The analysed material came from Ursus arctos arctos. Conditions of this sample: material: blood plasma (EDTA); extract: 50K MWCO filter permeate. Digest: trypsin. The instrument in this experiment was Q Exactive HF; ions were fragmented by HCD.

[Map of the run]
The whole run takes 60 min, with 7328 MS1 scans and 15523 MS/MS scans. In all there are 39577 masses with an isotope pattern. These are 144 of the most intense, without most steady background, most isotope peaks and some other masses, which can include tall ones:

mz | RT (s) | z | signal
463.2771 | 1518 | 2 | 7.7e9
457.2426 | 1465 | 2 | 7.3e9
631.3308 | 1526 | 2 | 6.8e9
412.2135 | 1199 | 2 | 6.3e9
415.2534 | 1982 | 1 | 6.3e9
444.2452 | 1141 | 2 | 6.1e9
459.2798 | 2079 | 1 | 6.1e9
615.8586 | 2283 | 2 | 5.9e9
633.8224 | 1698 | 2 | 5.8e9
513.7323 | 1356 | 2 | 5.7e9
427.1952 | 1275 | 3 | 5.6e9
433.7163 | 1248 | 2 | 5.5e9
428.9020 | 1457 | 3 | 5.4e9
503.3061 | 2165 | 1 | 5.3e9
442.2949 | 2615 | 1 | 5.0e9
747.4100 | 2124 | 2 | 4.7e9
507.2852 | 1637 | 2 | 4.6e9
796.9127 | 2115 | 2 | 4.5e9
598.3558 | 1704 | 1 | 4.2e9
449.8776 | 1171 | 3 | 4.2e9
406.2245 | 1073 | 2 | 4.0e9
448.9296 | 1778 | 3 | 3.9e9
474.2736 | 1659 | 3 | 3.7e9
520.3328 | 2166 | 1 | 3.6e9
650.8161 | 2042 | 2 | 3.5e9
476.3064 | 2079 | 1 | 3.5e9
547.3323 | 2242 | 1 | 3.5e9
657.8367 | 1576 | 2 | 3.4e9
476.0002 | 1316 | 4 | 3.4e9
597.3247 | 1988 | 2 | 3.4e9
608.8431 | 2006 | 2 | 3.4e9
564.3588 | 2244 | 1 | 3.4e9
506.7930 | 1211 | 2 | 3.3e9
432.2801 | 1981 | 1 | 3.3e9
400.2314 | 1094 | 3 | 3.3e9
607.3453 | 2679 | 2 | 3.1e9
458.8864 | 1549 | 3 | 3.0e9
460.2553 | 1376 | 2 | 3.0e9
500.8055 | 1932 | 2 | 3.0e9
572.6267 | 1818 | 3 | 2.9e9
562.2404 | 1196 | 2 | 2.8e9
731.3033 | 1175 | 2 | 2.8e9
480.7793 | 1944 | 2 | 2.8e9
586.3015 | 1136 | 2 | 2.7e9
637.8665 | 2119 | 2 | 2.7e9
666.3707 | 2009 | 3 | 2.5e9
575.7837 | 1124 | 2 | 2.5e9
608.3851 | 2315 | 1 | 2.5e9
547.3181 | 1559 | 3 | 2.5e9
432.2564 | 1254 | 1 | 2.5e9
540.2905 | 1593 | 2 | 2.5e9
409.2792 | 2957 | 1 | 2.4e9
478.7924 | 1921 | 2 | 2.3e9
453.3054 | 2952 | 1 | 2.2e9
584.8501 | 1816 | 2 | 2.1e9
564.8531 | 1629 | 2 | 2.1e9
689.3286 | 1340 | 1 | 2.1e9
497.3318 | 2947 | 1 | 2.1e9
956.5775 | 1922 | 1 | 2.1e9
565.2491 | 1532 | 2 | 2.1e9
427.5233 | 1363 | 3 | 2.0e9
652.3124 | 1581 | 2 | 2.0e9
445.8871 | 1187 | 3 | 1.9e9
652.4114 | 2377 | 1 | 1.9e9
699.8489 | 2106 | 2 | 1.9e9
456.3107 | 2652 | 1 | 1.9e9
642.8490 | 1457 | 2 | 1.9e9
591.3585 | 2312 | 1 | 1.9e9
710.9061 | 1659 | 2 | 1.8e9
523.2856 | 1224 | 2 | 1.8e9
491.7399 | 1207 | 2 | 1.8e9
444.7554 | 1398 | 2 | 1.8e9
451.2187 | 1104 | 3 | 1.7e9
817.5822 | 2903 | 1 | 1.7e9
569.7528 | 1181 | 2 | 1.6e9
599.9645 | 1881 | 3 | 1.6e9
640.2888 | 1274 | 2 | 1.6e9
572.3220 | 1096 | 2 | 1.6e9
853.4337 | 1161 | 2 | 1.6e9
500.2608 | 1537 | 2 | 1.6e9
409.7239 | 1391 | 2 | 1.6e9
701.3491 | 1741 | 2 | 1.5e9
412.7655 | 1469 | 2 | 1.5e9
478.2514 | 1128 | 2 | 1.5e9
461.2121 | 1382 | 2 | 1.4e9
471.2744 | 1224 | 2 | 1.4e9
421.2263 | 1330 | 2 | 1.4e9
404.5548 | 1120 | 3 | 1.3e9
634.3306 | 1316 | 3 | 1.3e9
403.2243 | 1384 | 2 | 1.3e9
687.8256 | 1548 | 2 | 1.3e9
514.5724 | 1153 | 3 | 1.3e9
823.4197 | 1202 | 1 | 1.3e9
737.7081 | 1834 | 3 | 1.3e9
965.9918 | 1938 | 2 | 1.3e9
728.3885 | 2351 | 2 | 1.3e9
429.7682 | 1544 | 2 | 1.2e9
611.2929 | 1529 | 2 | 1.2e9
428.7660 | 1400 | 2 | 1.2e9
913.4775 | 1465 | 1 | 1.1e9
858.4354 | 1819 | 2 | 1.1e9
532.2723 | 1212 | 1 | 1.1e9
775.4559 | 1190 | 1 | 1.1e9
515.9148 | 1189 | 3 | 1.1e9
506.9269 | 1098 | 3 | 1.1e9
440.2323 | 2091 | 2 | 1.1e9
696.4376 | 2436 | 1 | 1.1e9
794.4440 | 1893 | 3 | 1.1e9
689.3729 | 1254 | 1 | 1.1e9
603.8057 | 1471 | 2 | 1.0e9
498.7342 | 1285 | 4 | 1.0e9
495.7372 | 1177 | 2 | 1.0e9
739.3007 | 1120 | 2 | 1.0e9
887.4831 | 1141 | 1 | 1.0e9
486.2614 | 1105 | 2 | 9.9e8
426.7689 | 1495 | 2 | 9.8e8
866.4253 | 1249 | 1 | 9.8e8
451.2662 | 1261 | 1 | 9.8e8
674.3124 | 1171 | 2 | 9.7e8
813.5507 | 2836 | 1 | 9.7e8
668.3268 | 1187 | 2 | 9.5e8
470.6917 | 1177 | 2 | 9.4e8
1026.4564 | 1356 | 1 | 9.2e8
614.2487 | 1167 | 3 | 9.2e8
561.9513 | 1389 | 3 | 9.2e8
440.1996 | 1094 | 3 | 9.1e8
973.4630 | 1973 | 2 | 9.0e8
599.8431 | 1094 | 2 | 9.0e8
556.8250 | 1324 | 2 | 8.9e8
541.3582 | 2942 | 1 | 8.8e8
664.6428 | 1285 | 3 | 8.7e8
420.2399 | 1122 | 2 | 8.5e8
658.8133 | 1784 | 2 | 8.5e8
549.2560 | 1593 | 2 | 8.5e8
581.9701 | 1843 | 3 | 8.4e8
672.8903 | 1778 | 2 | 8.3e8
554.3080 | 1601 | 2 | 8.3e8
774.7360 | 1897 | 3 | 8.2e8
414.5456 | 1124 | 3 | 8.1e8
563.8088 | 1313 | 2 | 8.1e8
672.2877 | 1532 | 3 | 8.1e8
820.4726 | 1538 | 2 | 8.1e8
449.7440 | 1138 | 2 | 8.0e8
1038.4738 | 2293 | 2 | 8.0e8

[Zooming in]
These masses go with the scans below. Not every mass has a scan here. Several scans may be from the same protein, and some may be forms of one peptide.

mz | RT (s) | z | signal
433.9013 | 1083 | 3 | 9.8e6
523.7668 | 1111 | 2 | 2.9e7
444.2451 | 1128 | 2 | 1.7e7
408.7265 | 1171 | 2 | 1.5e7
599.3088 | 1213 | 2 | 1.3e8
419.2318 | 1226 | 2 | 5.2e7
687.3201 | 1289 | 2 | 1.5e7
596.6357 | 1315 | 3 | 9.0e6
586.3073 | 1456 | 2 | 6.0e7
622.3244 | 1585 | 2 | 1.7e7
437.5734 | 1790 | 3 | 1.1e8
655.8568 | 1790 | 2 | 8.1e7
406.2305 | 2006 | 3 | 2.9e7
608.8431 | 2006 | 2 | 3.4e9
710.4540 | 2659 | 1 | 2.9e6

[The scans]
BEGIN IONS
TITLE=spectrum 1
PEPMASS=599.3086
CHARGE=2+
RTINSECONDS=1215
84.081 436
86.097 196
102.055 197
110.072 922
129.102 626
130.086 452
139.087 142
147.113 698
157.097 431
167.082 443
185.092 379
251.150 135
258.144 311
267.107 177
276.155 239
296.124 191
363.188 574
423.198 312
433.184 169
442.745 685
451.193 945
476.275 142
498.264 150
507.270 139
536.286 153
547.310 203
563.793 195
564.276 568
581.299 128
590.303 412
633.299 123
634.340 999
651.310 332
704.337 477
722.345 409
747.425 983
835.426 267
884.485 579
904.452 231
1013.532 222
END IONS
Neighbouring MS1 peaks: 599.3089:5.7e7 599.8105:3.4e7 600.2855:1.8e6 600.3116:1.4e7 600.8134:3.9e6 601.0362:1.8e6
Peptide call: [Delta:H(2)C(2)]-ASEHLSALSEK
ID confidence: 0.85
Protein: Apolipoprotein A-I (APOA1, A0A452S0P0, Ursus americanus)
Peak labels:
84.081: imm(K-NH3)
86.097: imm(L/I)
102.055: imm(E)
110.072: imm(H)
129.102: y1-H2O+
130.086: y1-NH3+
147.113: y1+
157.097: a2+
167.082: b2-H2O+
185.092: b2+
251.150: internal-HL
258.144: y2-H2O+
267.107: internal-EH
276.155: y2+
296.124: b3-H2O+
363.188: y3+
423.198: a4+
433.184: b4-H2O+
442.745: y8++
451.193: b4+
476.275: y4+
498.264: y9-H2O++
507.270: y9++
536.286: a5+
547.310: y5+
564.276: b5+
590.303: precursor-H2O++
633.299: b6-H2O+
634.340: y6+
651.310: b6+
704.337: b7-H2O+
722.345: b7+
747.425: y7+
835.426: b8+
884.485: y8+
904.452: b9-H2O+
1013.532: y9+

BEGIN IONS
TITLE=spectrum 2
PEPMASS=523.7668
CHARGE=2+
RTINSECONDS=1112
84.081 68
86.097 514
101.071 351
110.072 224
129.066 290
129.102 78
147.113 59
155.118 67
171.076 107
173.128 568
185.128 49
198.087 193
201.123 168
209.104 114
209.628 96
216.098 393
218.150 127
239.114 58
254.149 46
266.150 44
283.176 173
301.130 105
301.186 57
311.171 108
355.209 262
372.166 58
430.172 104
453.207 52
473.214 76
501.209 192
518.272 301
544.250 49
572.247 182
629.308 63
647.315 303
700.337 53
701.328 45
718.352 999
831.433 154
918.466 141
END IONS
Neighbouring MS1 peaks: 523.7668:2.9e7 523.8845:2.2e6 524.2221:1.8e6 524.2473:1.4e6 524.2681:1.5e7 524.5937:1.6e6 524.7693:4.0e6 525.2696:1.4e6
Peptide call: GASLAEYHAK
ID confidence: 0.99
Protein: Apolipoprotein A-I (APOA1, A0A452S0P0, Ursus americanus)
Peak labels:
84.081: imm(K-NH3)
86.097: imm(L/I)
101.071: a2+
110.072: imm(H)
129.066: b2+
129.102: y1-H2O+
147.113: y1+
185.128: internal-LA
198.087: b3-H2O+
201.123: y2-NH3+
209.104: internal-HA
216.098: b3+
218.150: y2+
301.130: internal-YH
311.171: b4-H2O+
355.209: y3+
372.166: internal-YHA
430.172: internal-EYH
501.209: internal-AEYH
518.272: y4+
629.308: y5-H2O+
647.315: y5+
700.337: y6-H2O+
701.328: y6-NH3+
718.352: y6+
831.433: y7+
918.466: y8+

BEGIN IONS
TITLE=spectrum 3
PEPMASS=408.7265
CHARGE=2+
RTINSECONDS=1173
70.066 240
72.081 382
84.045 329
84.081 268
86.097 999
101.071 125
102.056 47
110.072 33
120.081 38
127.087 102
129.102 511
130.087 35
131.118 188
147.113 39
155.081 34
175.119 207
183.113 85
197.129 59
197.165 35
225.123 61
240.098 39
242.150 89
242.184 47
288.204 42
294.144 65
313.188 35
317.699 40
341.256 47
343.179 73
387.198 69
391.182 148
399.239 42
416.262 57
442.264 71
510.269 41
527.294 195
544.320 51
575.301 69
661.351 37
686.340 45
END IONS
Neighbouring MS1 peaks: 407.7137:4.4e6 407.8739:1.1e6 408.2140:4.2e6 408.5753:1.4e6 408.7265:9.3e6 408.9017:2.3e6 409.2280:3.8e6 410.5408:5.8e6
Peptide call: no peptide assigned

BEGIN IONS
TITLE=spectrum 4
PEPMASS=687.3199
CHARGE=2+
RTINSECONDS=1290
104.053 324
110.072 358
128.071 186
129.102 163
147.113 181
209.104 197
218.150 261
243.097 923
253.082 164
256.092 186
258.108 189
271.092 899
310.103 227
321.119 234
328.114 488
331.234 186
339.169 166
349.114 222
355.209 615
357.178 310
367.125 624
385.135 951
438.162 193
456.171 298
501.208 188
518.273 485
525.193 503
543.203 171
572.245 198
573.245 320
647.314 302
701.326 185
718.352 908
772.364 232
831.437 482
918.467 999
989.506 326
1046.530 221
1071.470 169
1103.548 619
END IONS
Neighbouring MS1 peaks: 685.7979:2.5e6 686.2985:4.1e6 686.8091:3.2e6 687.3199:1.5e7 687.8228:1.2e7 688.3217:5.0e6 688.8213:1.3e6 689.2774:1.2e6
Relative to scan 2, this peptide measures about 327.11 Da heavier. The peaks in common include scan 2's y1+, y2+, y3+, y4+, y5+, y6+, y7+ and y8+. Moved by the same mass: scan 2's b2+ to 456.171 (b5+ here), b3+ to 543.203 (b6+ here).
Peptide call: [Delta:H(2)C(2)]-EDGGASLAEYHAK
ID confidence: 0.85
Protein: Apolipoprotein A-I (APOA1, A0A452S0P0, Ursus americanus)
Peak labels:
110.072: imm(H)
128.071: a1+
129.102: y1-H2O+
147.113: y1+
209.104: internal-HA
218.150: y2+
243.097: a2+
253.082: b2-H2O+
271.092: b2+
310.103: b3-H2O+
328.114: b3+
355.209: y3+
367.125: b4-H2O+
385.135: b4+
438.162: b5-H2O+
456.171: b5+
501.208: internal-AEYH
518.273: y4+
525.193: b6-H2O+
543.203: b6+
647.314: y5+
701.326: y6-NH3+
718.352: y6+
831.437: y7+
918.467: y8+
989.506: y9+
1046.530: y10+
1103.548: y11+

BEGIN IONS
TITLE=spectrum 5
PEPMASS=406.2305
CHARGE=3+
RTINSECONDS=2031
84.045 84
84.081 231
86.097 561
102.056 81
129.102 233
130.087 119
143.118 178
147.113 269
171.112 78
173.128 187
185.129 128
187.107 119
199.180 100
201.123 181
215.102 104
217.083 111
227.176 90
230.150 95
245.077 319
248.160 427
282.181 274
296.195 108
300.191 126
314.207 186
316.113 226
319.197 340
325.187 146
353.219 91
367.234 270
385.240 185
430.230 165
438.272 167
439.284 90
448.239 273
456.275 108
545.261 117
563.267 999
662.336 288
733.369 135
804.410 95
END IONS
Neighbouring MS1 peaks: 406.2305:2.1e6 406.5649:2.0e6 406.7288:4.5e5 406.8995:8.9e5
Peptide call: VSLLAAVDEATK
ID confidence: 0.99
Protein: Apolipoprotein A-I (APOA1, A0A452S0P0, Ursus americanus)
Peak labels:
84.045: imm(E-H2O)
84.081: imm(K-NH3)
86.097: imm(L/I)
102.056: imm(E)
129.102: y1-H2O+
130.087: y1-NH3+
143.118: internal-AV-CO
147.113: y1+
171.112: internal-AV
173.128: internal-SL-CO
185.129: internal-LA
187.107: b2+
199.180: internal-LL-CO
201.123: internal-SL
215.102: internal-VD
217.083: internal-DE-CO
227.176: internal-LL
230.150: y2-H2O+
245.077: internal-DE
248.160: y2+
282.181: b3-H2O+
296.195: internal-SLL-H2O
300.191: b3+
314.207: internal-SLL
316.113: internal-DEA
319.197: y3+
430.230: y4-H2O+
448.239: y4+
545.261: y5-H2O+
563.267: y5+
662.336: y6+
733.369: y7+
804.410: y8+

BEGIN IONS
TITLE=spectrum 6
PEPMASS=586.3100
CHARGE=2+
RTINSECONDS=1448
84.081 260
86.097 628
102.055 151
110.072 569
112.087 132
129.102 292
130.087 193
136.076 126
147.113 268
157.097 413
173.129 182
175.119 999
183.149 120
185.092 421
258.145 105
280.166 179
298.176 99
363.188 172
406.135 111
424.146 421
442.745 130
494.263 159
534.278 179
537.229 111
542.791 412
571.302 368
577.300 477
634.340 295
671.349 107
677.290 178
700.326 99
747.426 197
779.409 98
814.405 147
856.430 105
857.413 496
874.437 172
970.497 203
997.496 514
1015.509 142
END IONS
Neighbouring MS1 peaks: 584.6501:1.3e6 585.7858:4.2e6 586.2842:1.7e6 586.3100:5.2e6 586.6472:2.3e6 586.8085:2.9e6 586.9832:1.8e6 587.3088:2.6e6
Peptide call: SPLGEELRDR
ID confidence: 0.65
Protein: Apolipoprotein A-I (APOA1, A0A452S0P0, Ursus americanus), if the peptide is right
Peak labels:
86.097: imm(L/I)
102.055: imm(E)
112.087: imm(R-NH3)
157.097: a2+
175.119: y1+
185.092: b2+
280.166: b3-H2O+
298.176: b3+
494.263: y8++
534.278: y9-NH3++
542.791: y9++
577.300: precursor-H2O++
671.349: y5-NH3+
856.430: y7-H2O+
857.413: y7-NH3+
874.437: y7+
970.497: y8-NH3+
997.496: b9+

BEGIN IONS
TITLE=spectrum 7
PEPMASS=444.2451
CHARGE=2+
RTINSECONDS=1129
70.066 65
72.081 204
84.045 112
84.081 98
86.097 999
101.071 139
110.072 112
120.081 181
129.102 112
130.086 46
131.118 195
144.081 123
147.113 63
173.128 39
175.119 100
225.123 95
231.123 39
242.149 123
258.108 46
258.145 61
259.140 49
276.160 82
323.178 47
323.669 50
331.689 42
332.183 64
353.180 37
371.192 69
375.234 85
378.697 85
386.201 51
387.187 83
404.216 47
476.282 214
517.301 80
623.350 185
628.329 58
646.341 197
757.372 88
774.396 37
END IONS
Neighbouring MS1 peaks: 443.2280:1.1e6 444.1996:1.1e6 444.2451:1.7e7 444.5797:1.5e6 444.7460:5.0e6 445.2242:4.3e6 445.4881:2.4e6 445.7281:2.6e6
Peptide call: LQELQEK
ID confidence: 0.95
Protein: Apolipoprotein A-I (APOA1, A0A452S0P0, Ursus americanus)
Peak labels:
84.045: imm(E-H2O)
84.081: imm(K-NH3)
86.097: imm(L/I)
101.071: imm(Q)
129.102: y1-H2O+
130.086: y1-NH3+
147.113: y1+
225.123: b2-NH3+
242.149: b2+
258.108: internal-QE
258.145: y2-H2O+
276.160: y2+
323.669: y5++
353.180: b3-H2O+
371.192: b3+
378.697: y6-H2O++
386.201: y3-H2O+
387.187: y3-NH3+
404.216: y3+
517.301: y4+
628.329: y5-H2O+
646.341: y5+
757.372: y6-NH3+
774.396: y6+

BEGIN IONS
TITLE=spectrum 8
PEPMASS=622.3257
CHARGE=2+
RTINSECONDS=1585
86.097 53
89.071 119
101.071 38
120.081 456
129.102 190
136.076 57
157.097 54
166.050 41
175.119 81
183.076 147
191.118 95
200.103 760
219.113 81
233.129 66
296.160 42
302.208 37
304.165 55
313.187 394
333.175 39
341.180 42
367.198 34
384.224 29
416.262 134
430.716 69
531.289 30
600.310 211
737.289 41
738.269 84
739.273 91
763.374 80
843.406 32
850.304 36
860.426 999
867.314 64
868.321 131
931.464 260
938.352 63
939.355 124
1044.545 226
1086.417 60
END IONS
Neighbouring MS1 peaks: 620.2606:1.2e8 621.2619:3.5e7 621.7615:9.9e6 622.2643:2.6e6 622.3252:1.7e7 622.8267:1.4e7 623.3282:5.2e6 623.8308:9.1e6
Peptide call: AQLAPYS[Dehydrated]DQLR
ID confidence: 0.80
Not ruled out: AQLAPYSD[Dehydrated]QLR (confidence 0.05)
The site of the modification is ambiguous.
Protein: Apolipoprotein A-I (APOA1, A0A452S0P0, Ursus americanus)
Peak labels, assuming the first:
86.097: imm(L/I)
101.071: imm(Q)
136.076: imm(Y)
175.119: y1+
183.076: b2-NH3+
200.103: b2+
296.160: b3-NH3+
313.187: b3+
367.198: b4-NH3+
384.224: b4+
416.262: y3+
430.716: y7++
531.289: y4+
600.310: y5+
763.374: y6+
843.406: y7-NH3+
860.426: y7+
931.464: y8+
1044.545: y9+

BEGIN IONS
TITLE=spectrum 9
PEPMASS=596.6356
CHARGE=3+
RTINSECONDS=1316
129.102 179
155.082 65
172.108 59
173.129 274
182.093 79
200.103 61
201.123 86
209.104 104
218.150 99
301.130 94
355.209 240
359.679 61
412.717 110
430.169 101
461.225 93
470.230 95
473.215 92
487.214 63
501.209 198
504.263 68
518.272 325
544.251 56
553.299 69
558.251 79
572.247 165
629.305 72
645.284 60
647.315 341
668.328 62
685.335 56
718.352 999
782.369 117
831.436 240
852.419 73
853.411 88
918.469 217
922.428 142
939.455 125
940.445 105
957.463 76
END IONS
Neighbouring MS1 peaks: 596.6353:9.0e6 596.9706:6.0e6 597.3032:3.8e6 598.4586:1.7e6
Against scan 2, this peptide measures about 741.37 Da heavier. Shared peaks include that scan's y2+, y3+, y4+, y5+, y6+, y7+ and y8+. Moved by the same mass: that scan's b3+ to 957.463 (b10+ here).
Peptide call: QALKEDGGASLAEYHAK
ID confidence: 0.99
Protein: Apolipoprotein A-I (APOA1, A0A452S0P0, Ursus americanus)
Peak labels:
129.102: y1-H2O+
172.108: a2+
182.093: b2-H2O+
200.103: b2+
201.123: y2-NH3+
209.104: internal-HA
218.150: y2+
301.130: internal-YH
355.209: y3+
359.679: y6++
430.169: internal-EYH
470.230: b10-H2O++
501.209: internal-AEYH
518.272: y4+
553.299: b5-NH3+
629.305: y5-H2O+
647.315: y5+
668.328: b6-NH3+
718.352: y6+
782.369: b8-NH3+
831.436: y7+
852.419: b9-H2O+
853.411: b9-NH3+
918.469: y8+
939.455: b10-H2O+
940.445: b10-NH3+
957.463: b10+

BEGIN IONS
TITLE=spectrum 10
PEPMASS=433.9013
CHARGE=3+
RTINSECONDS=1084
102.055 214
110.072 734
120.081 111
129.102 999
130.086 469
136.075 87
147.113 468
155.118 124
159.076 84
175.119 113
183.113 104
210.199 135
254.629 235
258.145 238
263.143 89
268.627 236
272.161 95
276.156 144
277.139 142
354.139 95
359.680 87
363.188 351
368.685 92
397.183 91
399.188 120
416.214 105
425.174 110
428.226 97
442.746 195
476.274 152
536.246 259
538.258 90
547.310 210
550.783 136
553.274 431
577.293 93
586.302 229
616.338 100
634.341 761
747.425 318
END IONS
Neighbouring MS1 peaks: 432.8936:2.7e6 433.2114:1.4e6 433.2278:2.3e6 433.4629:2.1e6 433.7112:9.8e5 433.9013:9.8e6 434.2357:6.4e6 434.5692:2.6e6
Against scan 1, the neutral mass is about 102.08 Da heavier. The peaks in common include that scan's y1+, y2+, y3+, y4+, y5+, y6+, y7+ and y8++. Shifted by that mass: scan 1's b4+ to 553.274 (b5+ here).
Peptide call: KASEHLSALSEK
ID confidence: 0.99
Protein: Apolipoprotein A-I (APOA1, A0A452S0P0, Ursus americanus)
Peak labels:
102.055: imm(E)
110.072: imm(H)
129.102: y1-H2O+
130.086: y1-NH3+
147.113: y1+
159.076: internal-AS
183.113: b2-NH3+
258.145: y2-H2O+
268.627: b5-NH3++
272.161: internal-LSA
276.156: y2+
277.139: b5++
354.139: internal-SEH
363.188: y3+
368.685: b7-NH3++
399.188: b4-NH3+
416.214: b4+
428.226: precursor-NH3+++
442.746: y8++
476.274: y4+
536.246: b5-NH3+
547.310: y5+
550.783: y10++
553.274: b5+
577.293: b11++
586.302: y11++
634.341: y6+
747.425: y7+

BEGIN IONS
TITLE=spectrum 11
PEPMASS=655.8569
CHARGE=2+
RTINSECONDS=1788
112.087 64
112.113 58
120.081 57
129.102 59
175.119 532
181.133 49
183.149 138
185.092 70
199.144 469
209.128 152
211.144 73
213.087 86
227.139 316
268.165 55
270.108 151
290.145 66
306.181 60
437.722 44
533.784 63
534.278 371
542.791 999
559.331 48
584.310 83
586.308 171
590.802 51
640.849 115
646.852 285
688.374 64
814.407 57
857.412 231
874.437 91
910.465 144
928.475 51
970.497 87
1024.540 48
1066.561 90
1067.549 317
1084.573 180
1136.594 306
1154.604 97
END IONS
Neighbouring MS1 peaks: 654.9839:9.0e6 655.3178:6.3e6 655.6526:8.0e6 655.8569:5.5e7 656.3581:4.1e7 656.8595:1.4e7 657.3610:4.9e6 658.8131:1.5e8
Peptide call: [Delta:H(2)C(2)]-LSPLGEELRDR
ID confidence: 0.90
Protein: Apolipoprotein A-I (APOA1, A0A452S0P0, Ursus americanus)
Peak labels:
112.087: imm(R-NH3)
112.113: a1+
175.119: y1+
183.149: internal-PL-CO
185.092: internal-SP
199.144: a2+
209.128: b2-H2O+
211.144: internal-PL
227.139: b2+
268.165: internal-PLG
290.145: y2+
306.181: b3-H2O+
437.722: y7++
533.784: y9-H2O++
534.278: y9-NH3++
542.791: y9++
559.331: y4+
586.308: y10++
646.852: precursor-H2O++
688.374: y5+
857.412: y7-NH3+
874.437: y7+
970.497: y8-NH3+
1066.561: y9-H2O+
1067.549: y9-NH3+
1084.573: y9+
1136.594: b10+

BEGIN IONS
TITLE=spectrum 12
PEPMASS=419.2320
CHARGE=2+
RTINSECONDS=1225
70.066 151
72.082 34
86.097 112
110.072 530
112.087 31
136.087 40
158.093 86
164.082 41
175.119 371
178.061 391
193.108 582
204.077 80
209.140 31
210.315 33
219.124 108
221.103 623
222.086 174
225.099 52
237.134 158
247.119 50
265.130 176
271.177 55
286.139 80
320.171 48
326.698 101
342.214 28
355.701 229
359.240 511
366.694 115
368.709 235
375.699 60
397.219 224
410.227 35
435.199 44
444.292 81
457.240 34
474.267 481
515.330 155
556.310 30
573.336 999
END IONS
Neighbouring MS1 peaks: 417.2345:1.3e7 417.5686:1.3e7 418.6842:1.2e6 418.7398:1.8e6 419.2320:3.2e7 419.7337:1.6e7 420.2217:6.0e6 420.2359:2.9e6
Peptide call: [Delta:H(2)C(2)]-THVDALR
ID confidence: 0.90
Protein: Apolipoprotein A-I (APOA1, A0A452S0P0, Ursus americanus)
Peak labels:
72.082: imm(V)
86.097: imm(L/I)
110.072: imm(H)
112.087: imm(R-NH3)
158.093: y1-NH3+
175.119: y1+
237.134: a2+
247.119: b2-H2O+
265.130: b2+
271.177: y2-NH3+
286.139: internal-VDA
342.214: y3-NH3+
355.701: y6++
359.240: y3+
410.227: precursor-H2O++
457.240: y4-NH3+
474.267: y4+
556.310: y5-NH3+
573.336: y5+

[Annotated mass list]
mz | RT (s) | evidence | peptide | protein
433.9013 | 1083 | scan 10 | KASEHLSALSEK | APOA1
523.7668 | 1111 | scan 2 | GASLAEYHAK | APOA1
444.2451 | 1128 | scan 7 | LQELQEK | APOA1
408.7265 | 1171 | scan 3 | unknown | -
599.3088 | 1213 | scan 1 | [Delta:H(2)C(2)]-ASEHLSALSEK | APOA1
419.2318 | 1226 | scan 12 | [Delta:H(2)C(2)]-THVDALR | APOA1
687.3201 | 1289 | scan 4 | [Delta:H(2)C(2)]-EDGGASLAEYHAK | APOA1
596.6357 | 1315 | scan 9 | QALKEDGGASLAEYHAK | APOA1
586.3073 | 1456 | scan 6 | SPLGEELRDR (uncertain) | APOA1, if the peptide is right
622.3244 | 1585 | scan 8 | AQLAPYS[Dehydrated]DQLR (site uncertain) | APOA1
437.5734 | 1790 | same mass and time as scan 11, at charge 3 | [Delta:H(2)C(2)]-LSPLGEELRDR | APOA1
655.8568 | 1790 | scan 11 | [Delta:H(2)C(2)]-LSPLGEELRDR | APOA1
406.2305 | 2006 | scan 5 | VSLLAAVDEATK | APOA1
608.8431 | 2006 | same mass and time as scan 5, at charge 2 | VSLLAAVDEATK | APOA1
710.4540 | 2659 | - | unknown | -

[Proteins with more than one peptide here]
- Scans 1, 2, 4, 5, 7, 8, 9, 10, 11 and 12: 10 peptides of Apolipoprotein A-I (APOA1, A0A452S0P0, Ursus americanus). These scans cover residues 157-174, 177-194, 202-229 and 250-261 of its 266 residues. Scan 6 may belong here too.